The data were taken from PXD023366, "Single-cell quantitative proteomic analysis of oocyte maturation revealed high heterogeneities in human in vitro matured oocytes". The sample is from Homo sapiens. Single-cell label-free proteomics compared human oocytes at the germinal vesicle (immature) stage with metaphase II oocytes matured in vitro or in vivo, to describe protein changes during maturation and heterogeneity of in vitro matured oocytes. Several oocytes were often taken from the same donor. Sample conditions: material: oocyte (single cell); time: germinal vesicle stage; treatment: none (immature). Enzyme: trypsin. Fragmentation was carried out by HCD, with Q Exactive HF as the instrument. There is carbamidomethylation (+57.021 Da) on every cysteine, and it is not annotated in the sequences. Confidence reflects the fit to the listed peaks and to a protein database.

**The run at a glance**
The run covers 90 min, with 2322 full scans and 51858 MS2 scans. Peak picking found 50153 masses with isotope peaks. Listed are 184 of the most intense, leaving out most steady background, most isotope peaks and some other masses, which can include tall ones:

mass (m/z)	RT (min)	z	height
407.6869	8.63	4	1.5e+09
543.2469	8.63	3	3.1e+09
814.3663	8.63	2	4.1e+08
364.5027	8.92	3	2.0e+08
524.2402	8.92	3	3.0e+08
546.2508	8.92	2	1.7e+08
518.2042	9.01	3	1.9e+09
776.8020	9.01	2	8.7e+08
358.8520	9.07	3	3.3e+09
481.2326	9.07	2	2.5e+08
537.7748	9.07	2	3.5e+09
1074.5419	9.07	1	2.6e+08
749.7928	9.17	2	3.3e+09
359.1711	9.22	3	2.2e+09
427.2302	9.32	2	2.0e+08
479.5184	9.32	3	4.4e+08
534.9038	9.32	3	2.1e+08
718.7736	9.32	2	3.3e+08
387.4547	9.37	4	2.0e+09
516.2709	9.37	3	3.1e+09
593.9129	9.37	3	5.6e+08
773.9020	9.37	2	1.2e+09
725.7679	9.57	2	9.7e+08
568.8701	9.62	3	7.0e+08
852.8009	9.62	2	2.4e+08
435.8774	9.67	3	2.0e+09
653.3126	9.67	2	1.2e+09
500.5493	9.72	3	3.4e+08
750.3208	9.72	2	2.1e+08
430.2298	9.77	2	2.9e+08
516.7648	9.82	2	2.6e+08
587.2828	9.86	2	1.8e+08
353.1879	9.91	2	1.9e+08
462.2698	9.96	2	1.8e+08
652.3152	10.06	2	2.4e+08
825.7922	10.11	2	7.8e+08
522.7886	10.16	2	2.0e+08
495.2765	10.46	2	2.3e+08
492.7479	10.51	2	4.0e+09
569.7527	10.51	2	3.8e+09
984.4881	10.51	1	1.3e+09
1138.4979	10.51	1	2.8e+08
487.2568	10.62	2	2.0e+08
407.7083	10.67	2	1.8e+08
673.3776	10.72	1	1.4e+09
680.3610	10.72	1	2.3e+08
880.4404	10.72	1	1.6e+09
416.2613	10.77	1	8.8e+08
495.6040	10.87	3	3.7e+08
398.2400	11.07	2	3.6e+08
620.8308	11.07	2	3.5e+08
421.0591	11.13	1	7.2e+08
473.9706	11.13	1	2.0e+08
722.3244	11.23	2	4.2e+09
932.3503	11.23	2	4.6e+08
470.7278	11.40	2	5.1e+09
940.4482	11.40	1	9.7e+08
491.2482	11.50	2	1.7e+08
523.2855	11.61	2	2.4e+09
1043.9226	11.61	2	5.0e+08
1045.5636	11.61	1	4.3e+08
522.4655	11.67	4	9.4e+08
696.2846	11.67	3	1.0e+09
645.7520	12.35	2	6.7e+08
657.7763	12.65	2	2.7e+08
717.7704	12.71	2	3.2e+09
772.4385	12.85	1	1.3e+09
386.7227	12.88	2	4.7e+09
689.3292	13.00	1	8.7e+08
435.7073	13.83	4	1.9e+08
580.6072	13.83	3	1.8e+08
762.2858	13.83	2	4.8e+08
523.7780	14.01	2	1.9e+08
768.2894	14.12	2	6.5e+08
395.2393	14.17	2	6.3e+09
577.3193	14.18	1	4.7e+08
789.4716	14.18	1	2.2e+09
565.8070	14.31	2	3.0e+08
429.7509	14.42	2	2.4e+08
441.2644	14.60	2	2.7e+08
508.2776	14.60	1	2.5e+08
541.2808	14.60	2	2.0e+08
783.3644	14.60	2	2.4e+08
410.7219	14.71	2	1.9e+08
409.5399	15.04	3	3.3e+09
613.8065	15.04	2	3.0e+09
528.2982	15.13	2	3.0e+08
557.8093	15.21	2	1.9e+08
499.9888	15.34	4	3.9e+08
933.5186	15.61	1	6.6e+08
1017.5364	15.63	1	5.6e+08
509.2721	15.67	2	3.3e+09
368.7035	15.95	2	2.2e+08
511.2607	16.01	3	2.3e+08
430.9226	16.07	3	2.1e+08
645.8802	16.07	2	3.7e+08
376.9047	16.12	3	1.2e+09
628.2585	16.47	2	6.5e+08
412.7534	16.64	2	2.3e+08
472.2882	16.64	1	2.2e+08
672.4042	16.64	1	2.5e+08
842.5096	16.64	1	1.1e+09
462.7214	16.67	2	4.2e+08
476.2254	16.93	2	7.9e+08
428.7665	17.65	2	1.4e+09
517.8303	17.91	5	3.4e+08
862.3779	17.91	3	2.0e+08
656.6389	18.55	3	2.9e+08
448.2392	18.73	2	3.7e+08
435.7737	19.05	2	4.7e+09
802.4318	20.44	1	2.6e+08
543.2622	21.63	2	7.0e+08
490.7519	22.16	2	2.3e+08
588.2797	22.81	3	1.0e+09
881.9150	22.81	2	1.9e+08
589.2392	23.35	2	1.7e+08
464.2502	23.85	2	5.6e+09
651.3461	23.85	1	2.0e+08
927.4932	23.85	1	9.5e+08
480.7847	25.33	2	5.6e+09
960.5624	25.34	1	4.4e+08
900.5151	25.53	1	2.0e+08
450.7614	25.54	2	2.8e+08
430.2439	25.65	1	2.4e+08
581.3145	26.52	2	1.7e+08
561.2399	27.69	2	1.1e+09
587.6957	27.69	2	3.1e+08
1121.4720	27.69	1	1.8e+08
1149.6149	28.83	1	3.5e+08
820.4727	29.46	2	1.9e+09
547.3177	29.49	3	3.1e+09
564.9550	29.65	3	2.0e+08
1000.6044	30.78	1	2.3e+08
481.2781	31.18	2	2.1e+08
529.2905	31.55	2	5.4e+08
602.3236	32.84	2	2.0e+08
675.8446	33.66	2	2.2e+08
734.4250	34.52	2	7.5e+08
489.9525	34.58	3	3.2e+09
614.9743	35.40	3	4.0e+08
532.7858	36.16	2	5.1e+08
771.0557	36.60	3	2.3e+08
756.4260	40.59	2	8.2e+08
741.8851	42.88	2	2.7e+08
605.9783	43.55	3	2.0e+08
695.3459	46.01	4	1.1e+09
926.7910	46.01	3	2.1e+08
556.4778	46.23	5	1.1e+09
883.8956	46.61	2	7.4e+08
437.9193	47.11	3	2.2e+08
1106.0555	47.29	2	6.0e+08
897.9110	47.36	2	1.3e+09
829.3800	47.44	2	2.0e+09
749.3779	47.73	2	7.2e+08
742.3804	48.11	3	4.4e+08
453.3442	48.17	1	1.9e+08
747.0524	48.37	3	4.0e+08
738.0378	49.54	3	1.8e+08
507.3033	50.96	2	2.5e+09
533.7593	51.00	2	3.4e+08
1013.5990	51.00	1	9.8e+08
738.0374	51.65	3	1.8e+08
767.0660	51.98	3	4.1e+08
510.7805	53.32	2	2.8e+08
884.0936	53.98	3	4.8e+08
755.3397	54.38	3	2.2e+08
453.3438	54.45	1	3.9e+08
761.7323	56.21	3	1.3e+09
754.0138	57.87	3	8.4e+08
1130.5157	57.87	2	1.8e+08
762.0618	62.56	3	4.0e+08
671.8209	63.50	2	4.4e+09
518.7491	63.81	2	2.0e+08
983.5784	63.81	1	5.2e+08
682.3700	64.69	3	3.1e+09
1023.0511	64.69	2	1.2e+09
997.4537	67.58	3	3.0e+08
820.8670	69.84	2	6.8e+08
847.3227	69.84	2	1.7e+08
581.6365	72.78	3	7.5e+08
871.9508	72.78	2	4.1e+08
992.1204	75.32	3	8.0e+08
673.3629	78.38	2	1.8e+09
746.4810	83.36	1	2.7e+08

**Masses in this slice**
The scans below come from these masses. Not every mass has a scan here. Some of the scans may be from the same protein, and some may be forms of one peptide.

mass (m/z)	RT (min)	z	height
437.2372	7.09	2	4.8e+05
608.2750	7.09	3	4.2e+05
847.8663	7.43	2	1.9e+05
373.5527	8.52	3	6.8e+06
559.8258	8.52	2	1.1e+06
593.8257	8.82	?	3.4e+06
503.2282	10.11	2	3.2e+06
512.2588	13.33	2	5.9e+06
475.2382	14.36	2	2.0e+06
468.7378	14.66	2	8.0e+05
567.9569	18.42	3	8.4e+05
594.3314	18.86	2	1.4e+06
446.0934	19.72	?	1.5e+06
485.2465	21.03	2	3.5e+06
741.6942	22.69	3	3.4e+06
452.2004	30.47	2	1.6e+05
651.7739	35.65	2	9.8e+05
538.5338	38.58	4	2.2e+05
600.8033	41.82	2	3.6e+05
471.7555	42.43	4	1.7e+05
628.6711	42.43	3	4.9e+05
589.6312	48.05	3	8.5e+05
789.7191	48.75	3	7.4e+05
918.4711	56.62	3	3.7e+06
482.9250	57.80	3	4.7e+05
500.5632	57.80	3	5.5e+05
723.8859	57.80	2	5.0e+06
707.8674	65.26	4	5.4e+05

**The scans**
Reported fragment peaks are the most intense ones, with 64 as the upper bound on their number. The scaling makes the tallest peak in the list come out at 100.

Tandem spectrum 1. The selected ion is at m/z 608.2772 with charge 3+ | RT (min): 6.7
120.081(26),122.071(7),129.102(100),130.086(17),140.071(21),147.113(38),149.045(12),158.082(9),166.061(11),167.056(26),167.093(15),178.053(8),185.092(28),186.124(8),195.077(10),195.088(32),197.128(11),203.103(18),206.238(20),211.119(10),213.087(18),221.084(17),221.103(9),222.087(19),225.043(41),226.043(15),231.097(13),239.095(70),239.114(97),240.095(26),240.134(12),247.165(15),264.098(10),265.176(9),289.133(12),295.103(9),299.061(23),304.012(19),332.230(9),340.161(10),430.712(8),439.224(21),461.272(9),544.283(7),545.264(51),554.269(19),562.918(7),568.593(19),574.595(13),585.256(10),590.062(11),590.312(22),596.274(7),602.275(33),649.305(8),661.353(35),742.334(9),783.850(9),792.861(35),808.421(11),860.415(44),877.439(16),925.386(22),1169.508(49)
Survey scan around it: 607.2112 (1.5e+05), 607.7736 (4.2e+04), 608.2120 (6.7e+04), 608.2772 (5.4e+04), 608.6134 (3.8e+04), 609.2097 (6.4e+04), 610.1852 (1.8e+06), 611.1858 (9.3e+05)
Assignments: 120.08: imm(F), 129.10: y1-H2O+, 130.09: y1-NH3+, 147.11: y1+, 211.12: a2+, 221.10: b2-H2O+, 239.11: b2+, 340.16: b3+, 574.60: y14+++, 585.26: y9++, 602.28: prec-H2O+++, 649.31: y10++, 742.33: y12++, 783.85: y13-H2O++, 792.86: y13++, 925.39: y7+, 1169.51: y9+
Leading candidate: THTGEKPFSCNECKK, 90%
Protein: Zinc finger protein 840 (ZNF840P, A6NDX5)

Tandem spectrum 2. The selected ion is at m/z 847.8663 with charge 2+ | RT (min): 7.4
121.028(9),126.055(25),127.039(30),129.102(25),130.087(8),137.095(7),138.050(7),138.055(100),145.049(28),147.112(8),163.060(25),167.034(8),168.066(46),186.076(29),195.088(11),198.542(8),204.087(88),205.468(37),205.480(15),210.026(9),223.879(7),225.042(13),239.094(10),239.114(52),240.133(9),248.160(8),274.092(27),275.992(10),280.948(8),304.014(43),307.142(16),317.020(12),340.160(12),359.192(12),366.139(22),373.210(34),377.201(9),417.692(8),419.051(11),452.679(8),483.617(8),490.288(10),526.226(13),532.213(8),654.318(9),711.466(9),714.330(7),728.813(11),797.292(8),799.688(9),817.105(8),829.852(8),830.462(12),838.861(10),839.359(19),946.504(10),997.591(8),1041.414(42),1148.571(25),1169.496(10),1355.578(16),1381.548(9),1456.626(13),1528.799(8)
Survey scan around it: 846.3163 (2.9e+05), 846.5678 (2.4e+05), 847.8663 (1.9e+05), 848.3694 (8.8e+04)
Relative to scan 1, the neutral mass is about 128.09 Da lighter. Shared peaks include that scan's b2+, b3+ and y1+. Moved by the same mass, divided by the ion's charge: that scan's y7+ to 797.29 (y6+ here), y9+ to 1041.41 (y8+ here), y13++ to 728.81 (y12++ here).
Assignments: 129.10: y1-H2O+, 130.09: y1-NH3+, 147.11: y1+, 239.11: b2+, 307.14: y2+, 340.16: b3+, 526.23: b5+, 532.21: y4-H2O+, 654.32: b6+, 728.81: y12++, 797.29: y6+, 838.86: prec-H2O++, 839.36: prec-NH3++, 1041.41: y8+, 1169.50: y9+, 1355.58: y11+, 1456.63: y12+
Leading candidate: THTGEKPFSCNECK, 99%
Protein: Zinc finger protein 840 (ZNF840P, A6NDX5)

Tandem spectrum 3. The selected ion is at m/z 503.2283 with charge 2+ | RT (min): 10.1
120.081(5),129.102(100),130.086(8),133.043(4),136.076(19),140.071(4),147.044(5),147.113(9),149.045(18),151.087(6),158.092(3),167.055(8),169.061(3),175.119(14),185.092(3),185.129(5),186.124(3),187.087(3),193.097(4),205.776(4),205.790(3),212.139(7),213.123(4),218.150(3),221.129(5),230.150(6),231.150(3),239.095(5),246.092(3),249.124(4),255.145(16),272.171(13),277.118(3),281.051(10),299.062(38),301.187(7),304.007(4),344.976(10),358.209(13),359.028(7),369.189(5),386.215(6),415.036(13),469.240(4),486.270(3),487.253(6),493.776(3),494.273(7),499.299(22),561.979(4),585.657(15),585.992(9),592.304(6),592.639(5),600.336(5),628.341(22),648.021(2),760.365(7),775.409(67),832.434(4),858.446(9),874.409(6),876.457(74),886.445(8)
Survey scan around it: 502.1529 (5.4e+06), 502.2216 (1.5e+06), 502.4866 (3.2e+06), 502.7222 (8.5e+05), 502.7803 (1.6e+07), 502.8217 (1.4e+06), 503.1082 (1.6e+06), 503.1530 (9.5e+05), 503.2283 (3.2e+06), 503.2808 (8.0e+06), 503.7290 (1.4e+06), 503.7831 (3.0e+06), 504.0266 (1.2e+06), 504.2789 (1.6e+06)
Assignments: 129.10: y1-H2O+, 130.09: y1-NH3+, 133.04: imm(C(cam)), 147.11: y1+, 186.12: y2-H2O+, 246.09: b2+, 301.19: y3+, 358.21: y4+, 469.24: y5-H2O+, 487.25: y5+, 600.34: y6+, 760.37: y7+, 874.41: y8+
Leading candidate: MNCLEGPGK, 90%
Protein: Protein PAT1 homolog 2 (PATL2, C9JE40)

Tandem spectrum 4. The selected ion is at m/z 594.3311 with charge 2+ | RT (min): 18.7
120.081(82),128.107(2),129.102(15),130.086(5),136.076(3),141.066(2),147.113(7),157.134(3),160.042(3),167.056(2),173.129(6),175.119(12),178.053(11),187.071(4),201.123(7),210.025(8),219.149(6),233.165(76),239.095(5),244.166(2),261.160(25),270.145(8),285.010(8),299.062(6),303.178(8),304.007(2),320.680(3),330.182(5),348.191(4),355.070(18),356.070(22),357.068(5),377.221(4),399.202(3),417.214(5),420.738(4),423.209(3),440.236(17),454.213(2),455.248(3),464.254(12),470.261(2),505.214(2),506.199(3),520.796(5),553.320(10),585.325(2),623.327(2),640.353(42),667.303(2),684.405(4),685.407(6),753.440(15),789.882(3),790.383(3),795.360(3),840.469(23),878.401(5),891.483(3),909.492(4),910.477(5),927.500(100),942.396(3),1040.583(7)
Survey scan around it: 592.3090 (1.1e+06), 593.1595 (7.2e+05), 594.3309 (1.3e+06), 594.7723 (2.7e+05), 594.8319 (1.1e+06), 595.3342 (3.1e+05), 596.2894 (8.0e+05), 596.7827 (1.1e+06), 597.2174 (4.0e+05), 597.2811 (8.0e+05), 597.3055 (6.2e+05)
Assignments: 120.08: imm(F), 173.13: int. LS-CO, 175.12: y1+, 201.12: int. LS, 233.17: a2+, 261.16: b2+, 303.18: y2+, 320.68: y5++, 330.18: b3-H2O+, 348.19: b3+, 377.22: y6++, 417.21: b4-H2O+, 420.74: y7++, 423.21: y3-NH3+, 440.24: y3+, 455.25: y8-H2O++, 464.25: y8++, 520.80: y9++, 553.32: y4+, 585.33: prec-H2O++, 623.33: y5-NH3+, 640.35: y5+, 753.44: y6+, 840.47: y7+, 909.49: y8-H2O+, 910.48: y8-NH3+, 927.50: y8+, 1040.58: y9+
Leading candidate: FLSSLSIHQR, 99%
Protein: Zinc finger protein 840 (ZNF840P, A6NDX5)

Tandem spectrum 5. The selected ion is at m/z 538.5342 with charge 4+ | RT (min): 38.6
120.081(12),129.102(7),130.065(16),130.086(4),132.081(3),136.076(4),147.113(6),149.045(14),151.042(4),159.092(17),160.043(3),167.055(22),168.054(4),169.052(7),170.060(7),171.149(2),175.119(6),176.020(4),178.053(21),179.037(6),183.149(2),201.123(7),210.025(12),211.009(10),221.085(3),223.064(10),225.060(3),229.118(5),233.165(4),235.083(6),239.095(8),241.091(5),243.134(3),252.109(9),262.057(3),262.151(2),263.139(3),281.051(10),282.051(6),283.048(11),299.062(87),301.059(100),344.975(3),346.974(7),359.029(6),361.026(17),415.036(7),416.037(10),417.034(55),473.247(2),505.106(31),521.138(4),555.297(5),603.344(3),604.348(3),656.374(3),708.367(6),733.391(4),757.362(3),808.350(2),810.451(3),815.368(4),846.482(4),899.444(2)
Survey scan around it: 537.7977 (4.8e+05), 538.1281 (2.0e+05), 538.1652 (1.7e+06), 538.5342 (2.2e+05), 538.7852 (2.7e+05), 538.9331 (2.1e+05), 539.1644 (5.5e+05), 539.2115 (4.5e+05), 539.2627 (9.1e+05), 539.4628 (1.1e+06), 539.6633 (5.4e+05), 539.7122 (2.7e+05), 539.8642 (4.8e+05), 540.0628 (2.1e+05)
Assignments: 120.08: imm(F), 159.09: imm(W), 175.12: y1+, 262.15: y2+, 473.25: y4+, 555.30: y10++, 757.36: b6+, 899.44: y8+
Leading candidate: KWQAQDLATPLAFAHNPSR, 90%
Protein: NAD-dependent protein deacylase sirtuin-5, mitochondrial (SIRT5, Q9NXA8)

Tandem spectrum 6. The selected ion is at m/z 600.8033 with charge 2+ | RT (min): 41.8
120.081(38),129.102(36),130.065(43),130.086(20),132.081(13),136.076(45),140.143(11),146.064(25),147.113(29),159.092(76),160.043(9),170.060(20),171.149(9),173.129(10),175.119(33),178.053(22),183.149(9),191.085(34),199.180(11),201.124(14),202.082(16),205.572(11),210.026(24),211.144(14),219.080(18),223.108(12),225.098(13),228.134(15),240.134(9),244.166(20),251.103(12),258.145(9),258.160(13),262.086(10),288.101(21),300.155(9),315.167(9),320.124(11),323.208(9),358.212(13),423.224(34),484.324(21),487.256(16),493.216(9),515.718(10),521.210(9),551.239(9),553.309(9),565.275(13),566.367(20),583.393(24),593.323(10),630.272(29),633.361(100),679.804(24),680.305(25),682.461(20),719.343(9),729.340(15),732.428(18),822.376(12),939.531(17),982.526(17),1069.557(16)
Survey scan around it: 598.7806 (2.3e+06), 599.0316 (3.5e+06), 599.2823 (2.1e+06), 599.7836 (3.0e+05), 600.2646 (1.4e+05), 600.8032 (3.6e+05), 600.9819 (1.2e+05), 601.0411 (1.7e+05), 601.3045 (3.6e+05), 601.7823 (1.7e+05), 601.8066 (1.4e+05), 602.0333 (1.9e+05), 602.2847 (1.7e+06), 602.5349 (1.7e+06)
Assignments: 120.08: imm(F), 129.10: y1-H2O+, 130.09: y1-NH3+, 136.08: imm(Y), 147.11: y1+, 191.09: a2+, 219.08: b2+, 258.15: y2-H2O+, 288.10: b3-H2O+, 358.21: int. PIF, 423.22: y3+, 487.26: int. PIFE, 633.36: y5+, 732.43: y6+, 982.53: y8+, 1069.56: y9+
Leading candidate: MSSYVPIFEK, 99%
Protein: Probable ATP-dependent RNA helicase DDX4 (DDX4, Q9NQI0)

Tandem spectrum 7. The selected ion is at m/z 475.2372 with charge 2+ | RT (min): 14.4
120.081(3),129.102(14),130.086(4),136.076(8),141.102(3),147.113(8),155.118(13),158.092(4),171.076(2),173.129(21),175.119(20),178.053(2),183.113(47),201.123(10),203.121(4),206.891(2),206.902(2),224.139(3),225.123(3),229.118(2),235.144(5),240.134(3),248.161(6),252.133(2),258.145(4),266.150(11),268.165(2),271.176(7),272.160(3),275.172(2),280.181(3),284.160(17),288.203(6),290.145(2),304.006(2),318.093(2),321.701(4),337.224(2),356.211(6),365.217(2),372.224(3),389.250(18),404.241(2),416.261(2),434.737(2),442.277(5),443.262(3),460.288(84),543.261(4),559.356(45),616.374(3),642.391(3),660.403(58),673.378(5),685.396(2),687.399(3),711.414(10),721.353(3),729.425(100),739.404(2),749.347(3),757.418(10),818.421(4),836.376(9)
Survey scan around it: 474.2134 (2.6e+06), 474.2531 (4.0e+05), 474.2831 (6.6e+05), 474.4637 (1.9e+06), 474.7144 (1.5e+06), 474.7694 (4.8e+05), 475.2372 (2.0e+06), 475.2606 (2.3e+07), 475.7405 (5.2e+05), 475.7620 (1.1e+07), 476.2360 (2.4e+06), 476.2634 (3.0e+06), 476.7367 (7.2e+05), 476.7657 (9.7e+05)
Assignments: 129.10: y1-H2O+, 130.09: y1-NH3+, 147.11: y1+, 173.13: a2+, 183.11: b2-H2O+, 201.12: b2+, 258.15: y2-NH3+, 275.17: y2+, 749.35: y6+, 836.38: y7+
Leading candidate: ISDDLMQK, 98%
Protein: 26S proteasome non-ATPase regulatory subunit 3 (PSMD3, O43242)

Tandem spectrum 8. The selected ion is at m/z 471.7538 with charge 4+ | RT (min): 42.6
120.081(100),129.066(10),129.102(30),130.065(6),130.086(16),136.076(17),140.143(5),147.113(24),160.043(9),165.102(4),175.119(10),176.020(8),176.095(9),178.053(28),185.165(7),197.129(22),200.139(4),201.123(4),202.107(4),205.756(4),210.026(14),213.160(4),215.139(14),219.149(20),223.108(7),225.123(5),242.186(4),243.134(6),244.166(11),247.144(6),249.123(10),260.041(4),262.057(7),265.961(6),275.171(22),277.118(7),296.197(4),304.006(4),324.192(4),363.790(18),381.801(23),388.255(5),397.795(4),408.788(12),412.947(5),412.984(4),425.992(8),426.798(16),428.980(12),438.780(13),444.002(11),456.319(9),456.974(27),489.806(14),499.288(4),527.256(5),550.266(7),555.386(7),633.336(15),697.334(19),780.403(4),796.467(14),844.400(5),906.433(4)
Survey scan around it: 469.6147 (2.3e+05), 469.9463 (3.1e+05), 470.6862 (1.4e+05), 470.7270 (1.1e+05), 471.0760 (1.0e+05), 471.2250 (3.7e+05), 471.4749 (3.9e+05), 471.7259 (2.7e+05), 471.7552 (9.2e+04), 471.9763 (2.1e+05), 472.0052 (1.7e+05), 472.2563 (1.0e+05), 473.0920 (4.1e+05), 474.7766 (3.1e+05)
Assignments: 120.08: imm(F), 129.10: y1-H2O+, 130.09: y1-NH3+, 147.11: y1+, 242.19: b2+, 456.32: b4+, 527.26: y8++, 555.39: b5+, 906.43: y7+
Leading candidate: KLTLVFEFCDQDLKK, 90%
Protein: Cyclin-dependent kinase 5 (CDK5, Q00535)

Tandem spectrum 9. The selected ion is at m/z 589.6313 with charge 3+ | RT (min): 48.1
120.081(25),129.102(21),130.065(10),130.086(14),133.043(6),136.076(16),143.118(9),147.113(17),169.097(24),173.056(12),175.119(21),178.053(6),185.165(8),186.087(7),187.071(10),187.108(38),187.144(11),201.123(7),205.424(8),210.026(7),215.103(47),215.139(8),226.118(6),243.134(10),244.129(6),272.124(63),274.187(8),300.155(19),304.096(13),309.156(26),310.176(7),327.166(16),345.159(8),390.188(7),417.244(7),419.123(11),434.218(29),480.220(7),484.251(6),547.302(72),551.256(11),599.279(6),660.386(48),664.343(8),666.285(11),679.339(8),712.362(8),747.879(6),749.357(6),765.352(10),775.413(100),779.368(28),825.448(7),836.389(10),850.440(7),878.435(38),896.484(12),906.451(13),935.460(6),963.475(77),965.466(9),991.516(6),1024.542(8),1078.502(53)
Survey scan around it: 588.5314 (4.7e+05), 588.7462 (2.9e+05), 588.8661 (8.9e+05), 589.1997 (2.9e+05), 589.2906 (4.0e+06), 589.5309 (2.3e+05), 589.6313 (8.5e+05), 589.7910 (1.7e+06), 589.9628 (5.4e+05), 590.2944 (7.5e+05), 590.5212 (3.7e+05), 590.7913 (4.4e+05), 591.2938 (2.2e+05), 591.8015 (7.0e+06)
Assignments: 129.10: y1-H2O+, 130.09: y1-NH3+, 147.11: y1+, 173.06: b2+, 201.12: y2-NH3+, 244.13: a3+, 272.12: b3+, 484.25: y4+, 599.28: y5+, 712.36: y6+, 747.88: y14++, 825.45: y7+, 896.48: y8+, 1024.54: y9+
Leading candidate: DGVGDGQLQALLDHEAK at M+1, 90%
Protein: Piwi-like protein 3 (PIWIL3, Q7Z3Z3)

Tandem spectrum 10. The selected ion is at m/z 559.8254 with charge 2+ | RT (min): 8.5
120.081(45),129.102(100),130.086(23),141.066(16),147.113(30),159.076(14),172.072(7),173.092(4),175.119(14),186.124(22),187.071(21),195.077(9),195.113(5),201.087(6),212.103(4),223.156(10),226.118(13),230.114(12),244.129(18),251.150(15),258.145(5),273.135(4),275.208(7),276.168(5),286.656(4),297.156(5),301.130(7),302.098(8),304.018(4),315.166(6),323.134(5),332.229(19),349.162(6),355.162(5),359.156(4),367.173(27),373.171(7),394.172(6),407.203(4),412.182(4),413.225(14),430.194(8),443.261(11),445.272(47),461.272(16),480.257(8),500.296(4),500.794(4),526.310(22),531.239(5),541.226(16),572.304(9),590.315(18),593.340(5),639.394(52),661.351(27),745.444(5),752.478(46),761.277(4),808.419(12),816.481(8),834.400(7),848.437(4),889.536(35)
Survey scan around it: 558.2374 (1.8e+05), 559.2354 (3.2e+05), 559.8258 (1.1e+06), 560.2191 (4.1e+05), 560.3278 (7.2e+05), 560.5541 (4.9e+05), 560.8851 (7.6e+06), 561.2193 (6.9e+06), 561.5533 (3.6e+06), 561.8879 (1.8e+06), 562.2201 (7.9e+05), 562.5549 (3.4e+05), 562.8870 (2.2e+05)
Assignments: 175.12: y1+, 212.10: b2-H2O+, 230.11: b2+, 276.17: y2+, 349.16: b3-H2O+, 367.17: b3+, 413.23: y3+, 445.27: y7++, 480.26: b4+, 500.30: y8-H2O++, 500.79: y8-H2O++ isotope, 526.31: y4+, 593.34: b5+, 639.39: y5+, 752.48: y6+, 889.54: y7+
Leading candidate: TQHLLIHTR, 99%
Protein: Zinc finger protein 840 (ZNF840P, A6NDX5)

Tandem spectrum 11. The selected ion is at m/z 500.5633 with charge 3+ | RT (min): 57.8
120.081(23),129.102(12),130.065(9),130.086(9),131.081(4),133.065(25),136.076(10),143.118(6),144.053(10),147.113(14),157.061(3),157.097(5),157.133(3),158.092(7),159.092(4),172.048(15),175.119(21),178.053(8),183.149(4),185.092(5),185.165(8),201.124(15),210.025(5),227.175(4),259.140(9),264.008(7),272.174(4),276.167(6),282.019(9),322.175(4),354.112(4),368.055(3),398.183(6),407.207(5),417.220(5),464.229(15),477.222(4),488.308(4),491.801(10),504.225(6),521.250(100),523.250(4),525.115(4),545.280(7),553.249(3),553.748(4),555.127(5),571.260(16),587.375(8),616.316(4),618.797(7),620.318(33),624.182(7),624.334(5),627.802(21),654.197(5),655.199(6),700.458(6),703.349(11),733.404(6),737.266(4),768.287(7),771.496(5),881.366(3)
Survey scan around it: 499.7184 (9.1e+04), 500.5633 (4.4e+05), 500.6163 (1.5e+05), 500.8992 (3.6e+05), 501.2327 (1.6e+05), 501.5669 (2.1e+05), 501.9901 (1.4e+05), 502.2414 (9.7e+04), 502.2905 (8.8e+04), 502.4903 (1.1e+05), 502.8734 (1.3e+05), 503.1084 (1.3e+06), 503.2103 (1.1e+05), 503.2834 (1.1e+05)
Assignments: 158.09: y1-NH3+, 175.12: y1+, 259.14: y2-NH3+, 276.17: y2+, 407.21: y3+, 464.23: y4+, 504.23: y5-NH3+, 521.25: y5+, 555.13: b5+, 620.32: y6+, 654.20: b6+, 733.40: y7+
Leading candidate: SDIGEVILVGGMTR + an iron(III) ion in place of three protons (+52.911 Da) (site open), 90%
Protein: Stress-70 protein, mitochondrial (HSPA9, P38646)

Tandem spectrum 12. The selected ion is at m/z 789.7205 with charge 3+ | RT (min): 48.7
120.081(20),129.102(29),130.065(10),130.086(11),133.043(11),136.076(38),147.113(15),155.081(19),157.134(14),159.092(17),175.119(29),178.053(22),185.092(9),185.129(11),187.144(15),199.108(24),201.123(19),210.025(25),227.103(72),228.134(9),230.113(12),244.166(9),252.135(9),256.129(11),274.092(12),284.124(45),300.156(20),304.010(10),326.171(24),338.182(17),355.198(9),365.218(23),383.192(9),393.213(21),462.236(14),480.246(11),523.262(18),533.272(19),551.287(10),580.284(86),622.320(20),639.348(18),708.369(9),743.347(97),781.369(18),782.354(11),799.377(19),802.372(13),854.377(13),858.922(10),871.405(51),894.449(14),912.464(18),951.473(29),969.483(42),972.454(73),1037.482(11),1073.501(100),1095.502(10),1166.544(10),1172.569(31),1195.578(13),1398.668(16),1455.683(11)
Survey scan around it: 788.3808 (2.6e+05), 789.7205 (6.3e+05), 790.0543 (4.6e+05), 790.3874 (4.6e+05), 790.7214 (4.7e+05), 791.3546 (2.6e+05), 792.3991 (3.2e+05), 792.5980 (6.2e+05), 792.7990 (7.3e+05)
Assignments: 133.04: imm(C(cam)), 136.08: imm(Y), 155.08: int. GP, 157.13: int. AL-CO, 175.12: y1+, 185.13: int. AL, 199.11: int. PE-CO, 201.12: int. LS, 227.10: int. PE, 230.11: int. TQ, 284.12: int. GPE, 326.17: int. PEV, 338.18: y2+, 383.19: int. GPEV, 393.21: b4-NH3+, 480.25: b5-NH3+, 523.26: y4+, 551.29: b6-NH3+, 580.28: y5+, 622.32: b7-NH3+, 639.35: b7+, 743.35: y6+, 781.37: b8-H2O+, 782.35: b8-NH3+, 799.38: b8+, 854.38: y7-NH3+, 871.41: y7+, 894.45: b9-H2O+, 912.46: b9+, 951.47: b10-H2O+, 969.48: b10+, 972.45: y8+, 1073.50: y9+, 1172.57: y10+, 1195.58: b12+, 1398.67: y12+, 1455.68: y13+
Leading candidate: QPALSAACLGPEVTTQYGGQYR, 99%
Protein: Acylamino-acid-releasing enzyme (APEH, P13798)

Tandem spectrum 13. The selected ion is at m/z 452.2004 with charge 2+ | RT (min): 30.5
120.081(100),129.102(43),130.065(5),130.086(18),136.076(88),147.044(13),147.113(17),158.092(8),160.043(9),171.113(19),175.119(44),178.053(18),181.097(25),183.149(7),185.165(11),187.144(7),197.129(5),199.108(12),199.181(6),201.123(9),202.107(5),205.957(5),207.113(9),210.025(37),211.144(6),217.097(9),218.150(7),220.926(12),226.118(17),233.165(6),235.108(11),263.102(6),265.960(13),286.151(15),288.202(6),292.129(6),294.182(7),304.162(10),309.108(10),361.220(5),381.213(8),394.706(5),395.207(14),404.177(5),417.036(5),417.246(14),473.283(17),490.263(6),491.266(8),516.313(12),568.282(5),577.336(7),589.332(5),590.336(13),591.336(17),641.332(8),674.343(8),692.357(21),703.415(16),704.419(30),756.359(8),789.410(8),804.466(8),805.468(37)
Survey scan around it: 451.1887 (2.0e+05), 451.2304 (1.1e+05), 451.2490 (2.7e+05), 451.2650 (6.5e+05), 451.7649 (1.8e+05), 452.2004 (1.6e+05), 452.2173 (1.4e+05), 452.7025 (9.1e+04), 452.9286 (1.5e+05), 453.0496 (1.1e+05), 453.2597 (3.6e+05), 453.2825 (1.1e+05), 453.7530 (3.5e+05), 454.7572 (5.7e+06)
Assignments: 120.08: imm(F), 129.10: y1-H2O+, 130.09: y1-NH3+, 147.11: y1+, 197.13: b2-CH4SO+, 294.18: y2+, 381.21: y3+, 692.36: y6-CH4SO+, 756.36: y6+
Leading candidate: M(ox)LDM(ox)SFK, 98%
Protein: Nesprin-2 (SYNE2, Q8WXH0)

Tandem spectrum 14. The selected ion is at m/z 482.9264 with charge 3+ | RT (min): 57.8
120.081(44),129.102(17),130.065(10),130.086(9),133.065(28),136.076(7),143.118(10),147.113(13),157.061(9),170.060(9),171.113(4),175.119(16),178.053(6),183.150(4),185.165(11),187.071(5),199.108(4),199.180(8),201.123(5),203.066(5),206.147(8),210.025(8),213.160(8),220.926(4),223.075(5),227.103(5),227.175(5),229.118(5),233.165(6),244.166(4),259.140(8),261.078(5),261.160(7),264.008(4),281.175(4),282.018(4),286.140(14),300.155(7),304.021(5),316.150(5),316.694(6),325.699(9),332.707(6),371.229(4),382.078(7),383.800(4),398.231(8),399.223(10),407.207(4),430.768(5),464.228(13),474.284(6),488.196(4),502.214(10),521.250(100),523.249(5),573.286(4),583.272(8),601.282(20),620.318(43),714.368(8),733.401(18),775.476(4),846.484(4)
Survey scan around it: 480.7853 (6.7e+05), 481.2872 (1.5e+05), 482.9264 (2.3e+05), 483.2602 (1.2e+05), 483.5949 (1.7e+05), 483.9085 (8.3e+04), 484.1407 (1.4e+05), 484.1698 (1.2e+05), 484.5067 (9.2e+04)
Relative to scan 11, the neutral mass is about 52.91 Da lighter. Recurring here: that scan's y1+, y3+, y4+, y5+, y6+ and y7+. Shifted by that mass: that scan's b5+ to 502.21, b6+ to 601.28.
Assignments: 175.12: y1+, 203.07: b2+, 259.14: y2-NH3+, 286.14: int. DIG, 300.16: int. IGE, 316.15: b3+, 399.22: int. IGEV, 407.21: y3+, 464.23: y4+, 502.21: b5+, 521.25: y5+, 573.29: a6+, 583.27: b6-H2O+, 601.28: b6+, 620.32: y6+, 714.37: b7+, 733.40: y7+, 846.48: y8+
Leading candidate: SDIGEVILVGGMTR, 99%
Protein: Stress-70 protein, mitochondrial (HSPA9, P38646)

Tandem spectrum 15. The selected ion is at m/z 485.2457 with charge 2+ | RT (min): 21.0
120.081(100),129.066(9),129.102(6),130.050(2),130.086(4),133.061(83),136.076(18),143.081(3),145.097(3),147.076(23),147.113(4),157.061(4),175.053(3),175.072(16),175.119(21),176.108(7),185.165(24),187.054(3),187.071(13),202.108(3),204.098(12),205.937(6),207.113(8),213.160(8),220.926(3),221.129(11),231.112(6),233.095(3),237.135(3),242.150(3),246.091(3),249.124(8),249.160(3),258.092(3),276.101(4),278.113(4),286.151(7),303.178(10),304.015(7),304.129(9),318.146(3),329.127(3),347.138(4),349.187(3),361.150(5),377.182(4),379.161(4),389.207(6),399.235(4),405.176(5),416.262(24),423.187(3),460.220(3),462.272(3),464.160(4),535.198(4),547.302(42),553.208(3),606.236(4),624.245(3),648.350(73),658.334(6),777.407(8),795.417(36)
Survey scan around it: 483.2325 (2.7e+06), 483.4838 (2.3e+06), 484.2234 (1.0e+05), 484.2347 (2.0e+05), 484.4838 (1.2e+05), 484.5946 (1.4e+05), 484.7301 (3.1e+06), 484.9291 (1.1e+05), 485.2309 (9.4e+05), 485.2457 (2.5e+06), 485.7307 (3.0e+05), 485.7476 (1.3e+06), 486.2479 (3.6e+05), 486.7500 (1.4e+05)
Assignments: 120.08: imm(F), 147.08: a2+, 157.06: b2-H2O+, 175.07: b2+, 175.12: y1+, 221.13: int. FT-CO, 231.11: int. FT-H2O, 233.10: int. TM, 242.15: int. LQ, 249.12: int. FT, 286.15: y2-NH3+, 303.18: y2+, 304.13: b3-H2O+, 389.21: y6-H2O++, 399.24: y3-NH3+, 405.18: b4-H2O+, 416.26: y3+, 423.19: b4+, 547.30: y4+, 648.35: y5+, 777.41: y6-H2O+, 795.42: y6+
Leading candidate: SSFTMLQR, 99%
Protein: Zinc finger protein 840 (ZNF840P, A6NDX5)

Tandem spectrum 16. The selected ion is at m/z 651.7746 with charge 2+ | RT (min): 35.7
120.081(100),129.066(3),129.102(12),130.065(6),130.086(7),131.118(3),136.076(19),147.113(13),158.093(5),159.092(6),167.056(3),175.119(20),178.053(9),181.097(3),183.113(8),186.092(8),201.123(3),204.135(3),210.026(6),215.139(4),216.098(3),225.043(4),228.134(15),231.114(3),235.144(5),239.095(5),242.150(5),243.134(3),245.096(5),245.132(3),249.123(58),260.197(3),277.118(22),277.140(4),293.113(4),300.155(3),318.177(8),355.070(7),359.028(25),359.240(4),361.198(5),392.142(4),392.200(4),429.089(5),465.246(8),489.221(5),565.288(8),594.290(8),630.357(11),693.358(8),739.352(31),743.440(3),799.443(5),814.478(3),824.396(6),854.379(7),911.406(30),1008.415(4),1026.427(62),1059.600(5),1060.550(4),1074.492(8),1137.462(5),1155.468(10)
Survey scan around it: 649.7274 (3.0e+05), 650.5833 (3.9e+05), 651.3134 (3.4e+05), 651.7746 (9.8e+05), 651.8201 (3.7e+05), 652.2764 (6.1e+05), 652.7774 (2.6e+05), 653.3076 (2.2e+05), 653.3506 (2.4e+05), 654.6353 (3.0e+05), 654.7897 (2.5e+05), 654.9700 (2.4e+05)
Assignments: 120.08: imm(F), 158.09: y1-NH3+, 159.09: imm(W), 175.12: y1+, 249.12: a2+, 277.12: b2+, 361.20: y2+, 392.14: b3+, 565.29: y4+, 739.35: y6+, 854.38: y7+, 911.41: y8+, 1008.42: y9-H2O+, 1026.43: y9+, 1137.46: y10-H2O+, 1155.47: y10+
Leading candidate: FEDGDSSGFWR, 99%
Protein: Probable ATP-dependent RNA helicase DDX4 (DDX4, Q9NQI0)
Probably mixed in: GAVYSMVEFNGK, 2+, precursor 651.32. Ions: 129.07: b2+, 147.11: y1+, 204.14: y2+, 228.13: b3+, 318.18: y3+, 465.25: y4+, 594.29: y5+, 693.36: y6+, 824.40: y7+, 1074.49: y9+

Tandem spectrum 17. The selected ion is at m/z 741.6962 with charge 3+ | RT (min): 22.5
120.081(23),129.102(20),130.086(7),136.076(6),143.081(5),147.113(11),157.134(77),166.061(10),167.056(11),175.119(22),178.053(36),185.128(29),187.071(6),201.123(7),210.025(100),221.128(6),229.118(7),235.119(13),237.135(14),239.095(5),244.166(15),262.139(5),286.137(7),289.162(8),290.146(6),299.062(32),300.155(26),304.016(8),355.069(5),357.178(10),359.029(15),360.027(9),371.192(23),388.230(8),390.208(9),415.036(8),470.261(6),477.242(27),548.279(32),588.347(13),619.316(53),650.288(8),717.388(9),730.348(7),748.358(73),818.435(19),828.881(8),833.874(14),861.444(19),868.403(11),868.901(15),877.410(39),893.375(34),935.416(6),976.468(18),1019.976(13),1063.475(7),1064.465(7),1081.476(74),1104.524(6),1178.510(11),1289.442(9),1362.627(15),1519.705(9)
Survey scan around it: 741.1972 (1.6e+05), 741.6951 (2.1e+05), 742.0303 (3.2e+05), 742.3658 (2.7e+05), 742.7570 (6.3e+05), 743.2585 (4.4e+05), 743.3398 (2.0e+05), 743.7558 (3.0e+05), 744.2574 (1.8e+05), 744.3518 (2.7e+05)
Assignments: 143.08: int. AA, 157.13: a2+, 175.12: y1+, 185.13: b2+, 187.07: int. DA, 201.12: int. ID-CO, 229.12: int. ID, 235.12: int. PH, 286.14: int. DAV, 300.16: b3+, 357.18: int. QDI, 371.19: b4+, 390.21: y3+, 470.26: b5+, 477.24: y4+, 548.28: y5+, 619.32: y6+, 650.29: int. PHGTQE, 730.35: y7-H2O+, 748.36: y7+, 828.88: y15++, 861.44: y8+, 868.40: y16-H2O++, 868.90: y16-NH3++, 877.41: y16++, 976.47: y9+, 1019.98: y19++, 1104.52: y10+, 1362.63: b13+, 1519.71: y14+
Leading candidate: AIDAVPHGTQEQDIEAASSQR, 99%
Protein: Protein PAT1 homolog 2 (PATL2, C9JE40)

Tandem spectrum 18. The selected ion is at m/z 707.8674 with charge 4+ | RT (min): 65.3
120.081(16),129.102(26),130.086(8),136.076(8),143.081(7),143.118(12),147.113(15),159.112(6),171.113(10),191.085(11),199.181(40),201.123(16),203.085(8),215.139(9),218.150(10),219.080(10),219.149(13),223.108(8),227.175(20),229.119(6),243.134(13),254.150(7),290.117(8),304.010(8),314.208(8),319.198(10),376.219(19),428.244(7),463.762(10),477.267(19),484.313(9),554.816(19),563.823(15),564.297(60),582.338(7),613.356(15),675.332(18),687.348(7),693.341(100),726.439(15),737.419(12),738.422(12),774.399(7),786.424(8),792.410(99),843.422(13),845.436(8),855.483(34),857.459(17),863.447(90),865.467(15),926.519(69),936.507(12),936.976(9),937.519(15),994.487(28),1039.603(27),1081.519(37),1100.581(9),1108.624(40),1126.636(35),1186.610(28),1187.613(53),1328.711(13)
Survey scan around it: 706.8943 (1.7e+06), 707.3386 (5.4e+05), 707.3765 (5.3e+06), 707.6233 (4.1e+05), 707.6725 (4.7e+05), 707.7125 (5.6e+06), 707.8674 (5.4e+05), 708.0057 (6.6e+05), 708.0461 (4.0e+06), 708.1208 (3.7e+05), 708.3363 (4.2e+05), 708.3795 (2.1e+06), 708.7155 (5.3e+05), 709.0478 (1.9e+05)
Assignments: no ion series assigned
Leading candidate: unknown

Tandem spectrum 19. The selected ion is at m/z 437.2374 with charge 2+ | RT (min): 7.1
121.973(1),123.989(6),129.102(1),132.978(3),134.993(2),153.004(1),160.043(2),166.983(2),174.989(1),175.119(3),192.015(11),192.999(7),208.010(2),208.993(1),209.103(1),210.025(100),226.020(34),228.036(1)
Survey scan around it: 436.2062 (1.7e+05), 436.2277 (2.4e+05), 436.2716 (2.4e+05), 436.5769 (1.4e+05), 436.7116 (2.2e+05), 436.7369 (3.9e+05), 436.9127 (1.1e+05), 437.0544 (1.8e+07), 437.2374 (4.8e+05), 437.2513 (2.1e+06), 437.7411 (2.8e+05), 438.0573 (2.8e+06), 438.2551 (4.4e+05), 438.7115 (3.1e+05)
Assignments: no ion series assigned
Leading candidate: no peptide assigned

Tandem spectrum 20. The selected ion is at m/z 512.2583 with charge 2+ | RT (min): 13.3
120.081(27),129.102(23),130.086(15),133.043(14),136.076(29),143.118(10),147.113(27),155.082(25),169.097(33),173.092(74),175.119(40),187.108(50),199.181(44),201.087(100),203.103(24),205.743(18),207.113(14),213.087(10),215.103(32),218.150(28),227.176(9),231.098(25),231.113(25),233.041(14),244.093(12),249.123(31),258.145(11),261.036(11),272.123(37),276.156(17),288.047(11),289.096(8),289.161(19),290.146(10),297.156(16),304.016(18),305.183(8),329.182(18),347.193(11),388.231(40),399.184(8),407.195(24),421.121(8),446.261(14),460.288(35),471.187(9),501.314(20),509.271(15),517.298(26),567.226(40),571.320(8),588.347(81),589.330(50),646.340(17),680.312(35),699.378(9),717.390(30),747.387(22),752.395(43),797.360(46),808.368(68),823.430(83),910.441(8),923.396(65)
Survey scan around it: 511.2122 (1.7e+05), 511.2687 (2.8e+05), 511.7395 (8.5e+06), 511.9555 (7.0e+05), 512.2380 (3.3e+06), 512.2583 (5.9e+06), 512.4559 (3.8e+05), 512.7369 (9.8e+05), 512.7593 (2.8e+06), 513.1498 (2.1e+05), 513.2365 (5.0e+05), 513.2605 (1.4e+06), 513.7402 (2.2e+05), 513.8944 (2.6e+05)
Assignments: 136.08: imm(Y), 173.09: a2+, 175.12: y1+, 201.09: b2+, 272.12: b3+, 460.29: y4+, 571.32: y5-H2O+, 589.33: y5+, 752.40: y6+, 823.43: y7+
Leading candidate: AEAYESVVR, 99%
Protein: Protein PAT1 homolog 2 (PATL2, C9JE40)
Probably mixed in: VDGALCMEK, 2+, precursor 511.74. Ions: 147.11: y1+, 215.10: b2+, 276.16: y2+, 407.20: y3+, 567.23: y4+, 680.31: y5+, 808.37: y7+, 923.40: y8+

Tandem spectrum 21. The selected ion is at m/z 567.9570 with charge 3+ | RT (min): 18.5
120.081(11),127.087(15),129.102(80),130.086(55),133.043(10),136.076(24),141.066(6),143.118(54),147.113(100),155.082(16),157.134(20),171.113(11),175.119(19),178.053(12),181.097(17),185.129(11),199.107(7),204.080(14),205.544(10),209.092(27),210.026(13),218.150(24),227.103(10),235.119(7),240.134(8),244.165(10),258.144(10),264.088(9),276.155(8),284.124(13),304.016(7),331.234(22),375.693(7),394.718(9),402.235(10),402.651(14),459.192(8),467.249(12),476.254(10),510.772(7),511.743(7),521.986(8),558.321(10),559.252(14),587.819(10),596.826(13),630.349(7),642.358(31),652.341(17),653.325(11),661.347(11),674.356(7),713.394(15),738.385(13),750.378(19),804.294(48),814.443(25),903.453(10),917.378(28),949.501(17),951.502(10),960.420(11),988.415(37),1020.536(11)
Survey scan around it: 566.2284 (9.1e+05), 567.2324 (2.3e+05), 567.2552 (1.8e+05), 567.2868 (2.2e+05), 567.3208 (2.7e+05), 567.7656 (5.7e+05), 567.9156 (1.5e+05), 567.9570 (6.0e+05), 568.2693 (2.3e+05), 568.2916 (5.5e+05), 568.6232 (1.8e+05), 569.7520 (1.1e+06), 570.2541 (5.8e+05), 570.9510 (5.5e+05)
Assignments: 175.12: y1+, 199.11: a2+, 209.09: b2-H2O+, 227.10: b2+, 284.12: b3+, 467.25: y8-H2O++, 476.25: y8++, 587.82: y11-H2O++, 596.83: y11++, 642.36: y5+, 652.34: y12-H2O++, 661.35: y12++, 713.39: y6+, 738.39: y14++, 814.44: y7+, 951.50: y8+
Leading candidate: EPGPEAGLHTAPLQER, 99%
Protein: Piwi-like protein 3 (PIWIL3, Q7Z3Z3)

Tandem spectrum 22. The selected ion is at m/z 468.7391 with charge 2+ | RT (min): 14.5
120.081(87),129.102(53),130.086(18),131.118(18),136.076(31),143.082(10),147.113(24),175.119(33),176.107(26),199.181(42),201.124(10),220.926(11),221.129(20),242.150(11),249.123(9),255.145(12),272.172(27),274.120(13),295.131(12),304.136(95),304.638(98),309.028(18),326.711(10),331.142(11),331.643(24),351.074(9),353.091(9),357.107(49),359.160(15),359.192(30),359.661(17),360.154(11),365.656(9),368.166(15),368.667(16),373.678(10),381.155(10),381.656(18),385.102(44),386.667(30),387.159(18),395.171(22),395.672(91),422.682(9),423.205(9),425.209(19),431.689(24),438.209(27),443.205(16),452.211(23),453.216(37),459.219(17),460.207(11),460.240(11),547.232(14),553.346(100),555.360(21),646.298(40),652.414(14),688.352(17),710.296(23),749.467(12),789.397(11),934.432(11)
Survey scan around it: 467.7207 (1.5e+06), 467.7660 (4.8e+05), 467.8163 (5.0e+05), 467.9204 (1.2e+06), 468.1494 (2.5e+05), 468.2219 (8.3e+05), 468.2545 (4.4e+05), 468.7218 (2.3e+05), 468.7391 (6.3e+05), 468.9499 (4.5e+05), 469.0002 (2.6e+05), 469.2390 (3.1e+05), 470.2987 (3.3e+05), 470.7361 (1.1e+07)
Assignments: 120.08: imm(F), 129.10: y1-H2O+, 130.09: y1-NH3+, 147.11: y1+, 221.13: a2+, 249.12: b2+, 359.19: y3+, 459.22: b4-H2O+, 460.24: y4+, 688.35: y6+, 789.40: y7+
Leading candidate: FTVETPDK, 98%
Protein: Thyroxine-binding globulin (SERPINA7, P05543)

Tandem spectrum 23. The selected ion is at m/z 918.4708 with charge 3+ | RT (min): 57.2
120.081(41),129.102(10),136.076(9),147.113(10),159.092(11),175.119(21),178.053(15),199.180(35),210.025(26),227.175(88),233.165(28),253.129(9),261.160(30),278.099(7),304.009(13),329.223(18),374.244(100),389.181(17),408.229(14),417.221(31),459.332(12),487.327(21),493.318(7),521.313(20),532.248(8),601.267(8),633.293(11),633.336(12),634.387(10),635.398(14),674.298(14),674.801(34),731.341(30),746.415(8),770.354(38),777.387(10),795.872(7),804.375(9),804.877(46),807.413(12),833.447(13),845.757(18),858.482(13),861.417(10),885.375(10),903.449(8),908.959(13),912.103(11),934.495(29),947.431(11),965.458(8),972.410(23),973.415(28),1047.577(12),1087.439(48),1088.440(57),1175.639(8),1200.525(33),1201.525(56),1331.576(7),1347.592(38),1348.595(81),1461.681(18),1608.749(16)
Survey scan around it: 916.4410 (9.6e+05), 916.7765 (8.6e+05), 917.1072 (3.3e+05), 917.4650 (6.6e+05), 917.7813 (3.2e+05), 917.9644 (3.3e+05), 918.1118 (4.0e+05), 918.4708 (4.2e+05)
Assignments: 120.08: imm(F), 175.12: y1+, 374.24: int. ILF, 408.23: int. FIF, 417.22: y3+, 487.33: int. ILFI, 521.31: int. LFIF, 532.25: y4+, 633.29: y5+, 674.30: y11++, 770.35: y6+, 804.38: y13++, 885.38: y7+, 903.45: b9-NH3+, 972.41: y8+, 1087.44: y9+, 1088.44: y9+ isotope, 1200.53: y10+, 1347.59: y11+
Leading candidate: TAAESFKGKILFIFIDSDHTDNQR, 90%
Protein: Protein disulfide-isomerase (P4HB, P07237)

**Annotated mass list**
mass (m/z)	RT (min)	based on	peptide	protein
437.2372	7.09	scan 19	no label	-
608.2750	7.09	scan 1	THTGEKPFSCNECKK	ZNF840P
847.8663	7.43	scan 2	THTGEKPFSCNECK	ZNF840P
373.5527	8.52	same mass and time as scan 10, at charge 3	TQHLLIHTR	ZNF840P
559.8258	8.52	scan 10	TQHLLIHTR	ZNF840P
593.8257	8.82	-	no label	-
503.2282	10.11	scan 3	MNCLEGPGK	PATL2
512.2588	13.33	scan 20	AEAYESVVR	PATL2
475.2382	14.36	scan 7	ISDDLMQK	PSMD3
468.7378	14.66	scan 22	FTVETPDK	SERPINA7
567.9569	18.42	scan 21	EPGPEAGLHTAPLQER	PIWIL3
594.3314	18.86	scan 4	FLSSLSIHQR	ZNF840P
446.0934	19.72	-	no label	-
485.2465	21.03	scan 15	SSFTMLQR	ZNF840P
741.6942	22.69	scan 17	AIDAVPHGTQEQDIEAASSQR	PATL2
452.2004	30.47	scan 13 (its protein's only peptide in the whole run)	M(ox)LDM(ox)SFK	SYNE2 (rests on one peptide)
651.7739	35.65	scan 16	FEDGDSSGFWR	DDX4
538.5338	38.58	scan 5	KWQAQDLATPLAFAHNPSR	SIRT5
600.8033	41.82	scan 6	MSSYVPIFEK	DDX4
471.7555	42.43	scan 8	KLTLVFEFCDQDLKK	CDK5
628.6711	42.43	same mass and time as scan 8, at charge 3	KLTLVFEFCDQDLKK	CDK5
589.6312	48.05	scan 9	DGVGDGQLQALLDHEAK at M+1	PIWIL3
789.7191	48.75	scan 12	QPALSAACLGPEVTTQYGGQYR	APEH
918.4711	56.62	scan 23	TAAESFKGKILFIFIDSDHTDNQR	P4HB
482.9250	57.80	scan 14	SDIGEVILVGGMTR	HSPA9
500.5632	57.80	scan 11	SDIGEVILVGGMTR and an iron(III) ion in place of three protons (+52.911 Da), position not fixed by the fragments	HSPA9
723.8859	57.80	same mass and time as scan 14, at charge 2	SDIGEVILVGGMTR	HSPA9
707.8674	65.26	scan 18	no label	-

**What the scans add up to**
- Scans 1, 2, 4, 10 and 15: 5 peptides of Zinc finger protein 840 (ZNF840P, A6NDX5). These scans cover residues 192-199, 246-255, 293-301 and 354-368 of its 716 residues.
- Scans 3, 17 and 20: 3 peptides of Protein PAT1 homolog 2 (PATL2, C9JE40). These scans cover residues 1-9, 254-262 and 281-301 of its 543 residues.
- Scans 6 and 16: 2 peptides of Probable ATP-dependent RNA helicase DDX4 (DDX4, Q9NQI0). These scans cover residues 14-23 and 101-111 of its 724 residues.
- Scans 9 and 21: 2 peptides of Piwi-like protein 3 (PIWIL3, Q7Z3Z3). These scans cover residues 78-93 and 724-740 of its 882 residues.